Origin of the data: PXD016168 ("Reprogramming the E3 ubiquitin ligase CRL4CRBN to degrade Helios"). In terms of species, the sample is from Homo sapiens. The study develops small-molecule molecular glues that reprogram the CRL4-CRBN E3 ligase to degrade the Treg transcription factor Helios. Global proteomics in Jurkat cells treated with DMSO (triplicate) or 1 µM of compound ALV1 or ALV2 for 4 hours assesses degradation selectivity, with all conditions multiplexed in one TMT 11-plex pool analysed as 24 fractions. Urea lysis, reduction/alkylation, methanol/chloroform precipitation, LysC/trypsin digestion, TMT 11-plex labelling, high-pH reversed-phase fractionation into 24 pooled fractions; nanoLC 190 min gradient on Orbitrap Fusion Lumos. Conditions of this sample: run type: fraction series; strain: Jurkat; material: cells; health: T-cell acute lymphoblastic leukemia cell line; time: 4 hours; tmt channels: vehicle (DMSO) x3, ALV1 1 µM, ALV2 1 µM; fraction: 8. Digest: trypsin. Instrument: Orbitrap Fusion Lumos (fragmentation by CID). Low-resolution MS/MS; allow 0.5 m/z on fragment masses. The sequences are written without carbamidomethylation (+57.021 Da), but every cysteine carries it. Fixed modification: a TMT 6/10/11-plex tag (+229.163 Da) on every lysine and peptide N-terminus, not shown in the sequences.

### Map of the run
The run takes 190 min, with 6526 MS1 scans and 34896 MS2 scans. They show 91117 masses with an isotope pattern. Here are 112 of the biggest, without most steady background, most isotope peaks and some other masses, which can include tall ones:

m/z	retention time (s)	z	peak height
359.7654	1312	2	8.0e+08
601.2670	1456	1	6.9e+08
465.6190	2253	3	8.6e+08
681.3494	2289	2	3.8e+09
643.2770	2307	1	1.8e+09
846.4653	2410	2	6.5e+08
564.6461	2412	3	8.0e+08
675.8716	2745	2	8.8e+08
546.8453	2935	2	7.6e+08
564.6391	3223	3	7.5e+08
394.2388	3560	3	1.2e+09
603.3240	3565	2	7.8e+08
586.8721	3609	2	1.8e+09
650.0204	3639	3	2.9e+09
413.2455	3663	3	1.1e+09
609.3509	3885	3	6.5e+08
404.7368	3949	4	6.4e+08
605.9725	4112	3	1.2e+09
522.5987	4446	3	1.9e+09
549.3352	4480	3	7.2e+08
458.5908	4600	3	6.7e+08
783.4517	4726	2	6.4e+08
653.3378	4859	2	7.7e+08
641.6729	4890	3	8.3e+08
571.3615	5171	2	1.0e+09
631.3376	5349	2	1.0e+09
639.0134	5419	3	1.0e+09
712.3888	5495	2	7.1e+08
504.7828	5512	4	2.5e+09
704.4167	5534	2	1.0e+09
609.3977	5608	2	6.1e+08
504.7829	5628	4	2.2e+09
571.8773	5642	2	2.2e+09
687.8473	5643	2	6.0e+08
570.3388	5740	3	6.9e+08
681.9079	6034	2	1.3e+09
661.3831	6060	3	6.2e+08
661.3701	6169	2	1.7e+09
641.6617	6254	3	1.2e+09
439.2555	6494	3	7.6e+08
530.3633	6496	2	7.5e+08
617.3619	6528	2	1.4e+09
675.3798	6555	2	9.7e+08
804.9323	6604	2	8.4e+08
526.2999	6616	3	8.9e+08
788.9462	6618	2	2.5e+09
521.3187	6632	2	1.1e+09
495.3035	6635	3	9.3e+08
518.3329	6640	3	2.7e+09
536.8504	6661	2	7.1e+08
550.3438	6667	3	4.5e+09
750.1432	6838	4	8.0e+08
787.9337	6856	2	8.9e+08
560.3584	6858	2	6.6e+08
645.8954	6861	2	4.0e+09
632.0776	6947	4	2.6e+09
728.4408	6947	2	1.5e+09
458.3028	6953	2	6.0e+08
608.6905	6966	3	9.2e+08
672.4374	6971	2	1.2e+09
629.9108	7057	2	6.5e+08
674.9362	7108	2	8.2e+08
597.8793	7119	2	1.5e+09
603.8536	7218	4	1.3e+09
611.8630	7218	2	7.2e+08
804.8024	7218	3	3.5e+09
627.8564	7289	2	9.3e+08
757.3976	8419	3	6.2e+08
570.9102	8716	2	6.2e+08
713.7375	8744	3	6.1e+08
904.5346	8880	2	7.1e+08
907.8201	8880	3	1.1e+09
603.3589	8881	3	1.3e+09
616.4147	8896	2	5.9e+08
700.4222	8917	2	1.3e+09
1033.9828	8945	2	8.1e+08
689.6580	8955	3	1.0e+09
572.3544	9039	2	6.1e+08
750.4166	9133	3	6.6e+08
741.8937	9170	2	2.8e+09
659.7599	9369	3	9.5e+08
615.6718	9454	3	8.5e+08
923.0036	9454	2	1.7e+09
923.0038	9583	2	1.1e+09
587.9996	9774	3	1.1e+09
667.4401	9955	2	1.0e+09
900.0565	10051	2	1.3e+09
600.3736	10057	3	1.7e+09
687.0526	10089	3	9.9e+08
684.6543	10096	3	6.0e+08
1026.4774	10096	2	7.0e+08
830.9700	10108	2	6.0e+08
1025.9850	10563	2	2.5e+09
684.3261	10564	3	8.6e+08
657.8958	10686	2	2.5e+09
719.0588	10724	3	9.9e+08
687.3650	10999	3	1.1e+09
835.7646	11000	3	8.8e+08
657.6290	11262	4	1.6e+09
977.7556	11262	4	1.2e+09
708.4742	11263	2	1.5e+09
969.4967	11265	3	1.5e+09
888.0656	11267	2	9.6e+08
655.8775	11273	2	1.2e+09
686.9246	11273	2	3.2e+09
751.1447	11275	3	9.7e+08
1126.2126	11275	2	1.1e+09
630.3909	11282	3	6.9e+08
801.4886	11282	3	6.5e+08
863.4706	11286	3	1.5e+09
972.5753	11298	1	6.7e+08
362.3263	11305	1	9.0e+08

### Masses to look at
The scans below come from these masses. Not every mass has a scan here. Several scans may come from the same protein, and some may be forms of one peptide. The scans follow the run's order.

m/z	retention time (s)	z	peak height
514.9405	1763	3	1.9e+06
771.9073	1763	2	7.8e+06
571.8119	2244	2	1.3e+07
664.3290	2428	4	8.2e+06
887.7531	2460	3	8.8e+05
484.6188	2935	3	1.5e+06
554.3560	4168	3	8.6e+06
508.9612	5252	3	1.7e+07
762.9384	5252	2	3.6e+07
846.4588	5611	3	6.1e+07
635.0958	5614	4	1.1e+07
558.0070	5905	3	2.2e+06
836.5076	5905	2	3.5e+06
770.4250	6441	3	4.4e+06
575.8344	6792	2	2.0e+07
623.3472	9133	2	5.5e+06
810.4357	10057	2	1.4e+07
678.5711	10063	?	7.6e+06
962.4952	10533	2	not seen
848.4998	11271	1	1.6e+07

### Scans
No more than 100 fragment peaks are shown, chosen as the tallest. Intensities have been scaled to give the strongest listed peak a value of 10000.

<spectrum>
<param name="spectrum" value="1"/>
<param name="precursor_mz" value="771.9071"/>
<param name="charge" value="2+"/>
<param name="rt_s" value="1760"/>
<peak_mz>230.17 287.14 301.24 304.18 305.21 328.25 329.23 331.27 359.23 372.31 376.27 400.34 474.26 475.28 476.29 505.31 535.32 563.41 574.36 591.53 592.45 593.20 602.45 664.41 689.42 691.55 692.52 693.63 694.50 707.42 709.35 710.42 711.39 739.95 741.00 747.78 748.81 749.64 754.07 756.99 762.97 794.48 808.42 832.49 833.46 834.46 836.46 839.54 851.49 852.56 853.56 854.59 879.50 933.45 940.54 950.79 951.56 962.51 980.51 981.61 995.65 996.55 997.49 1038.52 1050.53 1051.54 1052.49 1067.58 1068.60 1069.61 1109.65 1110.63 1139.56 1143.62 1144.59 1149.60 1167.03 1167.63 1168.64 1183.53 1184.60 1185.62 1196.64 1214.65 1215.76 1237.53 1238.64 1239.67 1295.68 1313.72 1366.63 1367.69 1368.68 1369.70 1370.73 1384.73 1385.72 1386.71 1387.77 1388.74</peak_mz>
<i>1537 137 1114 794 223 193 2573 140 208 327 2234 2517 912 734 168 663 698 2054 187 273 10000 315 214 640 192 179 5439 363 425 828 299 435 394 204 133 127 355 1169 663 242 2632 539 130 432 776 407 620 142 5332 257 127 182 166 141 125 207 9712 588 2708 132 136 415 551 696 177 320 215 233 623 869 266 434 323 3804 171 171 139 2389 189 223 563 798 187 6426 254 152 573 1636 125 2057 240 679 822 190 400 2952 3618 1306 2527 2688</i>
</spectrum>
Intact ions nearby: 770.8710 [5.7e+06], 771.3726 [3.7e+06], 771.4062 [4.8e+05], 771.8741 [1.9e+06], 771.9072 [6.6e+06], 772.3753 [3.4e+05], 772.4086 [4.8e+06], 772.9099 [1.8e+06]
Peak annotations:
376.27  y1
505.31  y2
592.45  y3
707.42  y4
794.48  y5
851.49  y6
980.51  y7
1143.62  y8
1214.65  y9
329.23  b1
400.34  b2
563.41  b3
692.52  b4
749.64  b5
836.46  b6
951.56  b7
1038.52  b8
1167.63  b9
359.23  y1-NH3
833.46  y6-H2O
962.51  y7-H2O
1149.60  b9-H2O
301.24  a1
372.31  a2
535.32  a3
664.41  a4
762.97  precursor-H2O++
693.63  b4 iso1
852.56  y6 iso1
981.61  y7 iso1
1144.59  y8 iso1
1168.64  b9 iso1
1215.76  y9 iso1
Proposed sequence: VAYEGSDSEK, probability 99%
From: Endonuclease III-like protein 1 (NTHL1, P78549)

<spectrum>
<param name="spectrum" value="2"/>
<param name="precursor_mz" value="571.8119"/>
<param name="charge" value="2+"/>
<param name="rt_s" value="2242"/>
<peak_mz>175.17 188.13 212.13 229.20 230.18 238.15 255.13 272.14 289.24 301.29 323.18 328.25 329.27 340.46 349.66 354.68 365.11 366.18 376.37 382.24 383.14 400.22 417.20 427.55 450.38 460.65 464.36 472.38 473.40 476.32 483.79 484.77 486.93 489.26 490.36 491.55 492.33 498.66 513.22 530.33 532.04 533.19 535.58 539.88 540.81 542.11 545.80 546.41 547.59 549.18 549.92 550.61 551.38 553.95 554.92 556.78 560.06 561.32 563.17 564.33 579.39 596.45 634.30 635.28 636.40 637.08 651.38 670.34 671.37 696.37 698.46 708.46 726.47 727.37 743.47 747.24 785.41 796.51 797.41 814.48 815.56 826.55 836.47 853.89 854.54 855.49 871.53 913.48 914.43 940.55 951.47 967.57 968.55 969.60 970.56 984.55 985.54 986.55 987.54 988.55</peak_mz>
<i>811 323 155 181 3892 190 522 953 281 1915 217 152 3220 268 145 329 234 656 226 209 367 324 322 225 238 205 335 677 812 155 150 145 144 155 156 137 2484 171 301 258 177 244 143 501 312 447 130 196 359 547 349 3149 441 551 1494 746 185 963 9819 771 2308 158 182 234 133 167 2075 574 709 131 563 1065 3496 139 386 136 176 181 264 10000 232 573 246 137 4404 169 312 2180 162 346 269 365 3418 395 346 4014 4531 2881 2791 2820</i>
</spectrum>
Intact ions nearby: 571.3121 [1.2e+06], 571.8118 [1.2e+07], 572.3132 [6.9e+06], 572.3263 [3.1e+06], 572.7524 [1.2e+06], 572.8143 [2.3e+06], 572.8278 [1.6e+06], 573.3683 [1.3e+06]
Peak annotations:
175.17  y1
289.24  y2
417.20  y3
651.38  y5
814.48  y6
329.27  b1
492.33  b2
579.39  b3
726.47  b4
854.54  b5
968.55  b6
272.14  y2-NH3
400.22  y3-NH3
797.41  y6-NH3
561.32  b3-H2O
708.46  b4-H2O
836.47  b5-H2O
951.47  b6-NH3
301.29  a1
464.36  a2
698.46  a4
826.55  a5
940.55  a6
563.17  precursor-H2O++
727.37  b4 iso1
815.56  y6 iso1
855.49  b5 iso1
969.60  b6 iso1
Proposed sequence: VYSFQNR, probability 99%
From: Origin recognition complex subunit 2 (ORC2, Q13416) (or a close relative)

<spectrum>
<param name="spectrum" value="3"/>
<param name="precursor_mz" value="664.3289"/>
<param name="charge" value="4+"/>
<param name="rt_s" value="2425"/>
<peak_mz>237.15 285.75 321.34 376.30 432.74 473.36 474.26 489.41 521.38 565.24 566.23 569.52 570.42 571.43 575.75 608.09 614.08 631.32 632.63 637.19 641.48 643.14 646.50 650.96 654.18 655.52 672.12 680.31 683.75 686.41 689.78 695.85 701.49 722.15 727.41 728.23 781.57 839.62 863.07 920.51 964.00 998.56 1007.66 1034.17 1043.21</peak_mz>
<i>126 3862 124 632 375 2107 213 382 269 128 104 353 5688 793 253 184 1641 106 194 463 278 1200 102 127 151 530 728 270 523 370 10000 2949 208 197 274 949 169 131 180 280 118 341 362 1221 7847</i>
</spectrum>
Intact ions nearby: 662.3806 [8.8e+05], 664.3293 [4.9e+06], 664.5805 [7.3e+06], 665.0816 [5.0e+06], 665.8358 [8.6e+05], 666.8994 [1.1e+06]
Peak annotations:
376.30  y1
473.36  y2
570.42  y3
285.75  y3++
641.48  y4
695.85  y10++
727.41  b5
432.74  b6++
489.41  b7++
701.49  b11++
920.51  b14++
614.08  b14+++
643.14  b15+++
1007.66  b16++
1043.21  b17++
728.23  b18+++
998.56  b16-H2O++
1034.17  b17-H2O++
474.26  y2 iso1
571.43  y3 iso1
Proposed sequence: DAPVDHLGTEHCYDSSAPPK, probability 99%
From: Endonuclease III-like protein 1 (NTHL1, P78549)

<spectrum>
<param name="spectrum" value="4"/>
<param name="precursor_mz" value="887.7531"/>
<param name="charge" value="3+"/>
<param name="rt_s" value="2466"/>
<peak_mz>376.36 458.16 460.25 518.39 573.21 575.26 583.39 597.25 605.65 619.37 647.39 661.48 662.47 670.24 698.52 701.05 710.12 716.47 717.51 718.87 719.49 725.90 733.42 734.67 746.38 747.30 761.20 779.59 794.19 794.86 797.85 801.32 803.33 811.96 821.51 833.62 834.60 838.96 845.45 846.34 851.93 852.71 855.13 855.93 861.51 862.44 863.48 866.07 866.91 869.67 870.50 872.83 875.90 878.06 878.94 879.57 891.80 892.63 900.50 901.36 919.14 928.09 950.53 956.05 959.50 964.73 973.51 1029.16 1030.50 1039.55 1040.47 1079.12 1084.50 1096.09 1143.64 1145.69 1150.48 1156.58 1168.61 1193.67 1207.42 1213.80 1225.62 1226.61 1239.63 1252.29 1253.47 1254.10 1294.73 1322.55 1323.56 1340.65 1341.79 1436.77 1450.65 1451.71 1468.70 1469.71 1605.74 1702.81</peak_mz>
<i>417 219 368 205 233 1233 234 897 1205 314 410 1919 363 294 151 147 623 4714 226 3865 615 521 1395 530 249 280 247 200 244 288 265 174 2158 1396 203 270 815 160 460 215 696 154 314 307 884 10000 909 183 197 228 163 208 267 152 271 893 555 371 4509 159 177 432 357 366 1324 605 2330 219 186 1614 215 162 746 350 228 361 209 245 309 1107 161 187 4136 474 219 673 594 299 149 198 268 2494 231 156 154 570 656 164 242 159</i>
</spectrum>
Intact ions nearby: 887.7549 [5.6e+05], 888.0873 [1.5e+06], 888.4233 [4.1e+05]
Peak annotations:
376.36  y1
619.37  y3
716.47  y4
879.57  y5
1039.55  y6
1168.61  y7
1225.62  y8
1340.65  y9
1468.70  y10
1605.74  y11
1702.81  y12
851.93  y12++
900.50  y13++
1029.16  y16++
733.42  b5
862.44  b6
959.50  b7
1193.67  b9
597.25  b9++
661.48  b10++
1436.77  b11
718.87  b11++
747.30  b12++
811.96  b13++
973.51  b15++
1143.64  b18++
861.51  y5-H2O
1451.71  y10-NH3
845.45  b6-NH3
717.51  y4 iso1
846.34  b6-NH3 iso1
863.48  b6 iso1
1040.47  y6 iso1
1226.61  y8 iso1
1341.79  y9 iso1
1469.71  y10 iso1
Proposed sequence: NNFGAEPPHQN(deam)GECYPNEK, probability 99%
From: Heat shock protein 105 kDa (HSPH1, Q92598)

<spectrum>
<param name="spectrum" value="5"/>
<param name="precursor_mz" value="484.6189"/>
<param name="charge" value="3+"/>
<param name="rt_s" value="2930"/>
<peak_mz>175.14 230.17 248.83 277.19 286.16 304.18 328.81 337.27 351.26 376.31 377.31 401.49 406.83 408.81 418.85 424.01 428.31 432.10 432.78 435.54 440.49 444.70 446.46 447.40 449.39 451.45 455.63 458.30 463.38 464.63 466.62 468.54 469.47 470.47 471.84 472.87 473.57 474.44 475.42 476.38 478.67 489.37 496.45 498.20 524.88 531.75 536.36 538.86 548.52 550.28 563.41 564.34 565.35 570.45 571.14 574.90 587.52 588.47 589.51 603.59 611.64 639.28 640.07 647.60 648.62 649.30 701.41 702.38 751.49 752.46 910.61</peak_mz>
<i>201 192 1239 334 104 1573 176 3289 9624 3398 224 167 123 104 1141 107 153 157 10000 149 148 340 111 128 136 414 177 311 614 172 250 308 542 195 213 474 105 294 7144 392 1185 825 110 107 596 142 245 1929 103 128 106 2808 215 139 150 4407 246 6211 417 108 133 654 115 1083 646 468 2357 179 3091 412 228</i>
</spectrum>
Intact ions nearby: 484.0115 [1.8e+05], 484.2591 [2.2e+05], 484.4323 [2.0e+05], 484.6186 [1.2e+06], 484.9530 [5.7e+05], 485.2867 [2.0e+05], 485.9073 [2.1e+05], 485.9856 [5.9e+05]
Peak annotations:
376.31  y1
475.42  y2
588.47  y3
751.49  y4
564.34  b3
701.41  b4
351.26  b4++
432.78  b5++
489.37  b6++
538.86  b7++
458.30  y2-NH3
536.36  a3
478.67  precursor-H2O+++
377.31  y1 iso1
476.38  y2 iso1
565.35  b3 iso1
589.51  y3 iso1
702.38  b4 iso1
752.46  y4 iso1
Proposed sequence: GNYHYLVK, probability 90%
From: Chromodomain-helicase-DNA-binding protein 3 (CHD3, Q12873)

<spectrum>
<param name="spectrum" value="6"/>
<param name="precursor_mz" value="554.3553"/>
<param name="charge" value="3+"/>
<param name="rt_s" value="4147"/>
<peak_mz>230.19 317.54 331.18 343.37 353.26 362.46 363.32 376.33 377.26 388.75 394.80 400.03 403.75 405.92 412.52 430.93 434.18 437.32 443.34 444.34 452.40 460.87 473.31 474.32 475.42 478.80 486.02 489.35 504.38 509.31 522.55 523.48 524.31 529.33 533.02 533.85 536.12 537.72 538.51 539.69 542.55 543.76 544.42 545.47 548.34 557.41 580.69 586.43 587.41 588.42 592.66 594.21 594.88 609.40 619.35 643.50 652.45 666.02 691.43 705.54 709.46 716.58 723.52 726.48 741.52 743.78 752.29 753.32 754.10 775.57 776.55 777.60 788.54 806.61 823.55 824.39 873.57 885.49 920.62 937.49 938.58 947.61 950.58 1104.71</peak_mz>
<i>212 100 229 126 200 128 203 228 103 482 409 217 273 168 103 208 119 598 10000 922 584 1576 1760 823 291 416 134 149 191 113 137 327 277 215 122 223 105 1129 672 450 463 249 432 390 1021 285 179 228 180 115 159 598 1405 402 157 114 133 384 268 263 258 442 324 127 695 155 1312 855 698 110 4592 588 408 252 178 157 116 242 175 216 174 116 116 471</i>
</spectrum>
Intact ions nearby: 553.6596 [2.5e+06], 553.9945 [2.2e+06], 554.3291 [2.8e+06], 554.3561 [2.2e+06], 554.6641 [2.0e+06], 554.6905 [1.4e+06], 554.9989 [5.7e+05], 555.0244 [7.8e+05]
Peak annotations:
376.33  y1
473.31  y2
460.87  y6++
1104.71  y8
609.40  y9++
666.02  y10++
331.18  b1
557.41  b3
741.52  b5
594.88  b9++
709.46  y4-NH3
723.52  b5-H2O
529.33  a3
548.34  precursor-H2O+++
Proposed sequence: TLIPSPPPRPK, probability 99%
From: ADP-ribosylation factor-binding protein GGA3 (GGA3, Q9NZ52)

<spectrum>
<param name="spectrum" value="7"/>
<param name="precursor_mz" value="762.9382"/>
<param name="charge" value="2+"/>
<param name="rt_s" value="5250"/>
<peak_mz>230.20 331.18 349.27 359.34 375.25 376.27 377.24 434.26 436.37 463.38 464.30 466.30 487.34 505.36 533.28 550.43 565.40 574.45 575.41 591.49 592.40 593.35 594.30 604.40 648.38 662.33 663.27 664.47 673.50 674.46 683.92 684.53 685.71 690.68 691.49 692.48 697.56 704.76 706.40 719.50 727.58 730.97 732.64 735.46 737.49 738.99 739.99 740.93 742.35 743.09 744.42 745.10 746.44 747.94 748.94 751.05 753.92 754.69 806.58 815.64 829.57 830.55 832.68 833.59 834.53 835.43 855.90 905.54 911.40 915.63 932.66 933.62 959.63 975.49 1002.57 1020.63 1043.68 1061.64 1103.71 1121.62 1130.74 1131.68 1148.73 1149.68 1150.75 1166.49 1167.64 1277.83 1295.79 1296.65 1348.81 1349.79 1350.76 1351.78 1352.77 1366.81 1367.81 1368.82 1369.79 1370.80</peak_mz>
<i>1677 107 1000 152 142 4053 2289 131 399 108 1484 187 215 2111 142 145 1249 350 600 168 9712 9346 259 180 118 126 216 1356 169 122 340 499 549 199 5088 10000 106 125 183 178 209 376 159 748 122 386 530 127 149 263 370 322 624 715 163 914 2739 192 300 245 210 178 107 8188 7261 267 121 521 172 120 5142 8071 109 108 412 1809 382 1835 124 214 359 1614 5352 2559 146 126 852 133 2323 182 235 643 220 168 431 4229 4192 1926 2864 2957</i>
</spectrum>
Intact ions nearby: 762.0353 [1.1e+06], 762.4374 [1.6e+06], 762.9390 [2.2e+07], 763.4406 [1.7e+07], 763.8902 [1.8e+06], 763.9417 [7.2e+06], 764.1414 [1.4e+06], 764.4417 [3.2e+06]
Peak annotations:
376.27  y1
505.36  y2
592.40  y3
691.49  y4
833.59  y6
932.66  y7
1061.64  y8
1148.73  y9
464.30  b2
692.48  b4
933.62  b7
1020.63  b8
1149.68  b9
487.34  y2-H2O
574.45  y3-H2O
744.42  y5-H2O
815.64  y6-H2O
1043.68  y8-H2O
1130.74  y9-H2O
746.44  b5-NH3
1002.57  b8-H2O
349.27  a1
436.37  a2
565.40  a3
664.47  a4
735.46  a5
806.58  a6
905.54  a7
1121.62  a9
1131.68  b9-H2O or y9-NH3
753.92  precursor-H2O++
1150.75  b9 iso1
Proposed sequence: FSEVAAVSEK, probability 99%
From: Sperm-associated antigen 5 (SPAG5, Q96R06)

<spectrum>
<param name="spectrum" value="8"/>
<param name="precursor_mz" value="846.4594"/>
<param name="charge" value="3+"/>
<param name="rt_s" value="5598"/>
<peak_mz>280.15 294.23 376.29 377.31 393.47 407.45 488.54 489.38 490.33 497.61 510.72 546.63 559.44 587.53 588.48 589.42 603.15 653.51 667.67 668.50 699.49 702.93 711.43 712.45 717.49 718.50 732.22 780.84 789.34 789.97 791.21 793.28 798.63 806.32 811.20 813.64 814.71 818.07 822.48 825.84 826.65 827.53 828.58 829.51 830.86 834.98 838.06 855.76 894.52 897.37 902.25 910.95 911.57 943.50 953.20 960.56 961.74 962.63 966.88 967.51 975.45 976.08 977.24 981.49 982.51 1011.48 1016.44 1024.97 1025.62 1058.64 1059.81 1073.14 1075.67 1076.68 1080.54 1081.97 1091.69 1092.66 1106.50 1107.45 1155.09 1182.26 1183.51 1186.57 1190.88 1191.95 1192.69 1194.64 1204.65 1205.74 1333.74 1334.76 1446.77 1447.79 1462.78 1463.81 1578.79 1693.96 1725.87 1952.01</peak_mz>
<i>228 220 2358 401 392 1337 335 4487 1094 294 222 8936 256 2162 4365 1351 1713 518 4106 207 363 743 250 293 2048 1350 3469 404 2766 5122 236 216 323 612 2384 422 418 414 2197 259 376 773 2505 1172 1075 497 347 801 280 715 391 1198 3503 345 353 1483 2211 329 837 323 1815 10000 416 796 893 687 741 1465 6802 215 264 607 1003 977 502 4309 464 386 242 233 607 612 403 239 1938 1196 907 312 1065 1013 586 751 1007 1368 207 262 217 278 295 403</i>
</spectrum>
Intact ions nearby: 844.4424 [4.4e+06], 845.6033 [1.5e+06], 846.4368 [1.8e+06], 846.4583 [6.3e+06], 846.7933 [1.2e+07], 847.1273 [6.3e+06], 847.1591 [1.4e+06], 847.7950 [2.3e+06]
Peak annotations:
376.29  y1
489.38  y2
588.48  y3
717.49  y4
960.56  y6
1075.67  y7
1446.77  y10
976.08  y14++
587.53  b1
294.23  b1++
813.64  b3
407.45  b3++
1091.69  b5
546.63  b5++
1462.78  b8
732.22  b8++
789.34  b9++
910.95  b11++
975.45  b12++
1024.97  b13++
1081.97  b14++
699.49  y4-H2O
827.53  y5-H2O
828.58  y5-NH3
943.50  y6-NH3
838.06  b10-H2O++
559.44  a1
603.15  y8++ or b6++
667.67  b7++ or y9++
1204.65  y8 or b6
377.31  y1 iso1
490.33  y2 iso1
589.42  y3 iso1
829.51  y5-NH3 iso1
1092.66  b5 iso1
Proposed sequence: KPEYDLEEDDQEVLK, probability 99%
From: Origin recognition complex subunit 2 (ORC2, Q13416)

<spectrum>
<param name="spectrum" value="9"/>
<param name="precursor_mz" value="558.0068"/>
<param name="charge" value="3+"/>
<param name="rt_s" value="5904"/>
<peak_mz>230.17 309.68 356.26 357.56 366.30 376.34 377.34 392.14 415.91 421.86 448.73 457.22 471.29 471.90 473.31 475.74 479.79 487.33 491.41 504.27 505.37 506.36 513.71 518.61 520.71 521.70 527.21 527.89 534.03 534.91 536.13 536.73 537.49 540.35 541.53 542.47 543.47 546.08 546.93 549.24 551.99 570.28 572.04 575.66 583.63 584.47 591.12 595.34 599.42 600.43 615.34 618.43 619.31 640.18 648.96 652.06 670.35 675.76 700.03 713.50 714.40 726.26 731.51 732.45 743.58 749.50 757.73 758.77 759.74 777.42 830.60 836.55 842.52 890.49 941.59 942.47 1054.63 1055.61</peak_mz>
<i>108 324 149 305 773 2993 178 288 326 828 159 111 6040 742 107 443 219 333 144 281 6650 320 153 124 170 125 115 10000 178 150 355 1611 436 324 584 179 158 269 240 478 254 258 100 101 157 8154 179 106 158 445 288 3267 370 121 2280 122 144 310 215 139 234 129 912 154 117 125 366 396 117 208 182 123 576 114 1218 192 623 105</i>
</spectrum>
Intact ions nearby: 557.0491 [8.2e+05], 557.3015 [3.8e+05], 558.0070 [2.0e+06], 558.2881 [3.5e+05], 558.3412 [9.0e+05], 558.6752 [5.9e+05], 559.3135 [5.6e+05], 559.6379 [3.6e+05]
Peak annotations:
376.34  y1
505.37  y2
618.43  y3
731.51  y4
366.30  y4++
415.91  y5++
479.79  y6++
615.34  b3
714.40  b4
842.52  b5
421.86  b5++
941.59  b6
471.29  b6++
1054.63  b7
527.89  b7++
584.47  b8++
600.43  y3-H2O
648.96  b9++ or y9-H2O++
377.34  y1 iso1
506.36  y2 iso1
619.31  y3 iso1
732.45  y4 iso1
942.47  b6 iso1
1055.61  b7 iso1
Proposed sequence: QEQVQVLIEK, probability 99%
From: 1-phosphatidylinositol 4,5-bisphosphate phosphodiesterase beta-1 (PLCB1, Q9NQ66)

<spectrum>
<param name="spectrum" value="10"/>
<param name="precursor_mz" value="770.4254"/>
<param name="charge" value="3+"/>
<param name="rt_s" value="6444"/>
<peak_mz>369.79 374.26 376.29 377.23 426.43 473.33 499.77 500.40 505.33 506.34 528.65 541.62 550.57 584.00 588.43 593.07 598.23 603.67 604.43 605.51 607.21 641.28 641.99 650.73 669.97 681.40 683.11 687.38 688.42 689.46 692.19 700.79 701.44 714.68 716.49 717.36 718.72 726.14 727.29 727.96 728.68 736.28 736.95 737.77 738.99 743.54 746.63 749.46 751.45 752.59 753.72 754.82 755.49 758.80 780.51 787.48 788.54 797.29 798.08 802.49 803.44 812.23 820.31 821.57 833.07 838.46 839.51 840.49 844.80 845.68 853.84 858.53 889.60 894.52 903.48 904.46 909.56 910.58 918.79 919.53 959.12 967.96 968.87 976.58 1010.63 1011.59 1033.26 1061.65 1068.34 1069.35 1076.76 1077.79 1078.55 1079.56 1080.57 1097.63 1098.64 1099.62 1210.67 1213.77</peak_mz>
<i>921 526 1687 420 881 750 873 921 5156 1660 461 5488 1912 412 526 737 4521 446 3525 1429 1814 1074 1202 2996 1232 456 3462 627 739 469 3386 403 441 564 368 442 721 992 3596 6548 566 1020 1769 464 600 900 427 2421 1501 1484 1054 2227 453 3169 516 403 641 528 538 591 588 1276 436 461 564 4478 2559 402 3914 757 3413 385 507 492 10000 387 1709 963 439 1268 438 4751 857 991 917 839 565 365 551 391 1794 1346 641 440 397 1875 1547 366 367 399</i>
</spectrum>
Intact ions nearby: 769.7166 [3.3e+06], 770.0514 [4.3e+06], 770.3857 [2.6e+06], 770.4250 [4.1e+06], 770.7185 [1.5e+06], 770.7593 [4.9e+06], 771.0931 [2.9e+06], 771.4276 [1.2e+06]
Peak annotations:
376.29  y1
505.33  y2
604.43  y3
751.45  y4
838.46  y5
909.56  y6
1010.63  y7
1097.63  y8
1210.67  y9
681.40  b4
369.79  b5++
426.43  b6++
499.77  b7++
550.57  b8++
607.21  b9++
650.73  b10++
853.84  b14++
967.96  b16++
377.23  y1 iso1
506.34  y2 iso1
605.51  y3 iso1
839.51  y5 iso1
910.58  y6 iso1
1098.64  y8 iso1
Proposed sequence: VNTHGIFTISTASM(ox)VEK, probability 99%
From: Heat shock protein 105 kDa (HSPH1, Q92598)

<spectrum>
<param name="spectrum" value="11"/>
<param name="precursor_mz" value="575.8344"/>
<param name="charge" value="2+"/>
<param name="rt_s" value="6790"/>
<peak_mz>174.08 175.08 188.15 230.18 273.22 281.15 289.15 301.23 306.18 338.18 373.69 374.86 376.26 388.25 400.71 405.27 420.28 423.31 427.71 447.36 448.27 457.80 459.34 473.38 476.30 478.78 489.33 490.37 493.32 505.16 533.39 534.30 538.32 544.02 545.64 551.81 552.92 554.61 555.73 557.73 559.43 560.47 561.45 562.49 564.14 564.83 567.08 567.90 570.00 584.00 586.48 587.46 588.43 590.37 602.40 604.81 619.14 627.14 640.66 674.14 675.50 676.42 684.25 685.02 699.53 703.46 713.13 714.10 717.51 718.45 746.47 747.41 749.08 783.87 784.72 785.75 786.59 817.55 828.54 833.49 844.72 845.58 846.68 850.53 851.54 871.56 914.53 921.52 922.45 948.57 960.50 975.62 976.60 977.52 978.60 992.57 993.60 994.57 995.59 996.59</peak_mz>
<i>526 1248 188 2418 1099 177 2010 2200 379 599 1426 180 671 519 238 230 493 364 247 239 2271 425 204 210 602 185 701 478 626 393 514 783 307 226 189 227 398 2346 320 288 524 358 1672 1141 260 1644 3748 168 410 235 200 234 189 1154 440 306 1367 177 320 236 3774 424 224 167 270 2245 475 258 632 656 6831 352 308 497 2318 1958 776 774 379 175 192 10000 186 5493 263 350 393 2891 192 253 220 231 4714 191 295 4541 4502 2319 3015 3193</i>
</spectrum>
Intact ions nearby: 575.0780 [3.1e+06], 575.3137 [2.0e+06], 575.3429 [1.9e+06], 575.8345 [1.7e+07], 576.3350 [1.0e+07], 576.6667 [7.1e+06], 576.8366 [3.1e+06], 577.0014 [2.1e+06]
Peak annotations:
175.08  y1
306.18  y2
405.27  y3
476.30  y4
590.37  y5
703.46  y6
850.53  y7
301.23  b1
448.27  b2
561.45  b3
675.50  b4
746.47  b5
845.58  b6
976.60  b7
289.15  y2-NH3
388.25  y3-NH3
828.54  b6-NH3
273.22  a1
420.28  a2
533.39  a3
718.45  a5
817.55  a6
948.57  a7
567.08  precursor-H2O++
676.42  b4 iso1
747.41  b5 iso1
846.68  b6 iso1
851.54  y7 iso1
977.52  b7 iso1
Proposed sequence: AFLNAVMR, probability 99%
From: Chromodomain-helicase-DNA-binding protein 3 (CHD3, Q12873)

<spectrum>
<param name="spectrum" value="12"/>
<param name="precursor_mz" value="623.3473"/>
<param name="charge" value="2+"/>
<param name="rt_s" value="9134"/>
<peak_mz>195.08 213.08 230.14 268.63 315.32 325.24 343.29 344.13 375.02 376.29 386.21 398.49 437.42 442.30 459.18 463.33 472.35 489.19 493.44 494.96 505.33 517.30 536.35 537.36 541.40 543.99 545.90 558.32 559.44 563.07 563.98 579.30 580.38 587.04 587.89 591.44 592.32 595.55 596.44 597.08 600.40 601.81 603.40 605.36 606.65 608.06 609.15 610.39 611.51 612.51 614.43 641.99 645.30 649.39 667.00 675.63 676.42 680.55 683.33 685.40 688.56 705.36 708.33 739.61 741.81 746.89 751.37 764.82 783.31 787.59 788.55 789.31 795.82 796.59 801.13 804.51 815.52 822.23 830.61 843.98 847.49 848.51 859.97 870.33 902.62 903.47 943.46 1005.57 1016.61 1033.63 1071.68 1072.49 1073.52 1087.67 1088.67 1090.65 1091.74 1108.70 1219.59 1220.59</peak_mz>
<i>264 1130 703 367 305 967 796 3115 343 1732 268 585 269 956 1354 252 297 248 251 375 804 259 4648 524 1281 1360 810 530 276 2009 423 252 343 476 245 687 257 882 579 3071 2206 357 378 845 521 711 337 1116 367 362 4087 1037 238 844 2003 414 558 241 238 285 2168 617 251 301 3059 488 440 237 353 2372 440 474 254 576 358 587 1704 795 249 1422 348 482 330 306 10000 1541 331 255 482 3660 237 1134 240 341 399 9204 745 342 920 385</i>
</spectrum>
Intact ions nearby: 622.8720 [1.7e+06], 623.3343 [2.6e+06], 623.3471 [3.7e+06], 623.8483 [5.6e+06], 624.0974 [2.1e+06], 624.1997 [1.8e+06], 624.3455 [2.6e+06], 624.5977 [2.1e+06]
Peak annotations:
213.08  y2
344.13  y3
459.18  y4
558.32  y5
705.36  y6
903.47  y8
343.29  b1
442.30  b2
541.40  b3
688.56  b4
787.59  b5
902.62  b6
1033.63  b7
1090.65  b8
195.08  y2-H2O
315.32  a1
614.43  precursor-H2O++
788.55  b5 iso1
1091.74  b8 iso1
Proposed sequence: IVVFVDMGH, probability 99%
From: Heat shock protein 105 kDa (HSPH1, Q92598)

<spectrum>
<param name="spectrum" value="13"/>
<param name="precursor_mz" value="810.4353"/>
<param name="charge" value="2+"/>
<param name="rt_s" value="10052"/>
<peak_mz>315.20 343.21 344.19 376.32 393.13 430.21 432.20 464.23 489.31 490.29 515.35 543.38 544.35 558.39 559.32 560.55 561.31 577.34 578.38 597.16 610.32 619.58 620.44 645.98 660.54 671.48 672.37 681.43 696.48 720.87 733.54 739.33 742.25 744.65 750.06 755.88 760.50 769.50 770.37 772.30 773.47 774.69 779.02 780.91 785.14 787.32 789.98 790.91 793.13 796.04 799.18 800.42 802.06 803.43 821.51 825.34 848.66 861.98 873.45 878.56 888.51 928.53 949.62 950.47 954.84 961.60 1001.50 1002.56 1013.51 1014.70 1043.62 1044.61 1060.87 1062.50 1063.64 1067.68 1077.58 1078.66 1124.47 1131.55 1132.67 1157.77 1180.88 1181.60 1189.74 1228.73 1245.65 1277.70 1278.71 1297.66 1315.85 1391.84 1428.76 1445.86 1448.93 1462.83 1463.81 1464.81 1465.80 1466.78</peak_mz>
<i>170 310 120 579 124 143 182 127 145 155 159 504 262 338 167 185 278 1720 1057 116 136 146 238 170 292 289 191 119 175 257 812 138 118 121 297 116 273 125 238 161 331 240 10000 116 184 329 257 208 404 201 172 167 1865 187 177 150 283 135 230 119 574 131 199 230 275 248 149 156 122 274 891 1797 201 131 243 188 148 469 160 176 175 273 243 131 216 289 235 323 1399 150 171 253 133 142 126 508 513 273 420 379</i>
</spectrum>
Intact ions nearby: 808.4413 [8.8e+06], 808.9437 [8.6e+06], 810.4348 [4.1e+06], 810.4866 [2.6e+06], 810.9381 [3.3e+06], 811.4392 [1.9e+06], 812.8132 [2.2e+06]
Peak annotations:
577.34  y5
1277.70  y11
343.21  b1
558.39  b3
671.48  b4
1043.62  b7
1044.61  y9-H2O
Proposed sequence: ISQLEQDLASMR, probability 99%
From: Sperm-associated antigen 5 (SPAG5, Q96R06)

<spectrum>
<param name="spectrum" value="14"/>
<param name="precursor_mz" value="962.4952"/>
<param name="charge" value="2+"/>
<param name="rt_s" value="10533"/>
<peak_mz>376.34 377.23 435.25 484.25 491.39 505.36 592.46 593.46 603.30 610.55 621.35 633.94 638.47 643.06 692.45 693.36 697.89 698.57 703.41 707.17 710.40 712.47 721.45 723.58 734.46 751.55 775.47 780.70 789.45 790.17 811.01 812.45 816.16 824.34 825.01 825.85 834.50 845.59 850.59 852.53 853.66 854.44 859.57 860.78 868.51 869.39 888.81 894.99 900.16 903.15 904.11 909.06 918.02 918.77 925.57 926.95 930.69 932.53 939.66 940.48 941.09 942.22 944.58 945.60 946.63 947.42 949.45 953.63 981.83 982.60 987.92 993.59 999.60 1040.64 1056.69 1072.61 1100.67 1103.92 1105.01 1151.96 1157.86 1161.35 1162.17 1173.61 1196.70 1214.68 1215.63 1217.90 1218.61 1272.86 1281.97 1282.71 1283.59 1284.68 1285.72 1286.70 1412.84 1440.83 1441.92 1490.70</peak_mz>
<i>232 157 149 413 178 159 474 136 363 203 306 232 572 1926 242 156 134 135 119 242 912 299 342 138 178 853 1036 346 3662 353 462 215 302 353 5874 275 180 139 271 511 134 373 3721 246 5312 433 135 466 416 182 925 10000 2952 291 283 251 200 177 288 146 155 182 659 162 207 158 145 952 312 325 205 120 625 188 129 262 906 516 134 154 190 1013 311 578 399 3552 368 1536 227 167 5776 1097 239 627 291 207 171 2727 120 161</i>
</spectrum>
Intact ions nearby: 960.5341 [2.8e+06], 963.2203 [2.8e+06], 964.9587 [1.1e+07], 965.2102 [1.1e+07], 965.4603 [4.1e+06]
Peak annotations:
484.25  y5
710.40  y7
925.57  y9
1173.61  y11
638.47  b4
751.55  b5
852.53  b6
999.60  b7
1100.67  b8
1214.68  b9
1440.83  b11
789.45  b12++
825.01  b13++
868.51  b14++
918.02  b15++
692.45  y7-H2O
1196.70  b9-H2O
859.57  b14-H2O++
909.06  b15-H2O++
953.63  precursor-H2O++
853.66  b6 iso1
1215.63  b9 iso1
1441.92  b11 iso1
Proposed sequence: GFGFITFTNPEHASVA, probability 99%
From: RNA-binding protein 3 (RBM3, P98179)

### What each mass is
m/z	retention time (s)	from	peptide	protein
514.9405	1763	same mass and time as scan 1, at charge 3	VAYEGSDSEK	NTHL1
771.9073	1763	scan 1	VAYEGSDSEK	NTHL1
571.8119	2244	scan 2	VYSFQNR	ORC2 (or a close relative)
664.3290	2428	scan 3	DAPVDHLGTEHCYDSSAPPK	NTHL1
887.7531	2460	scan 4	NNFGAEPPHQN(deam)GECYPNEK	HSPH1
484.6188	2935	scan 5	GNYHYLVK	CHD3
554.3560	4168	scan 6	TLIPSPPPRPK	GGA3
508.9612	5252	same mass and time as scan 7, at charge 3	FSEVAAVSEK	SPAG5
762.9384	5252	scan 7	FSEVAAVSEK	SPAG5
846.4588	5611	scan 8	KPEYDLEEDDQEVLK	ORC2
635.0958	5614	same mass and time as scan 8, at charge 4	KPEYDLEEDDQEVLK	ORC2
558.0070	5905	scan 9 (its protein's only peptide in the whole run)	QEQVQVLIEK	PLCB1 (rests on one peptide)
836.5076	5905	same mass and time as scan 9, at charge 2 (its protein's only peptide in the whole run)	QEQVQVLIEK	PLCB1 (rests on one peptide)
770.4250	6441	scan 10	VNTHGIFTISTASM(ox)VEK	HSPH1
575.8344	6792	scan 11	AFLNAVMR	CHD3
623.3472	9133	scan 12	IVVFVDMGH	HSPH1
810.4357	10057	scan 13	ISQLEQDLASMR	SPAG5
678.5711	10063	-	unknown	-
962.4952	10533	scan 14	GFGFITFTNPEHASVA	RBM3
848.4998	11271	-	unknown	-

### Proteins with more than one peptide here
- Scans 1 and 3: 2 peptides of Endonuclease III-like protein 1 (NTHL1, P78549). These scans cover residues 58-67 and 99-118 of its 304 residues.
- Scans 2 and 8: 2 peptides of Origin recognition complex subunit 2 (ORC2, Q13416). These scans cover residues 52-66 and 94-100 of its 577 residues. 1 of the peptides could also come from a close relative.
- Scans 4, 10 and 12: 3 peptides of Heat shock protein 105 kDa (HSPH1, Q92598). These scans cover residues 197-205, 484-500 and 832-850 of its 858 residues.
- Scans 5 and 11: 2 peptides of Chromodomain-helicase-DNA-binding protein 3 (CHD3, Q12873). These scans cover residues 645-652 and 1419-1426 of its 2000 residues.
- Scans 7 and 13: 2 peptides of Sperm-associated antigen 5 (SPAG5, Q96R06). These scans cover residues 182-191 and 596-607 of its 1193 residues.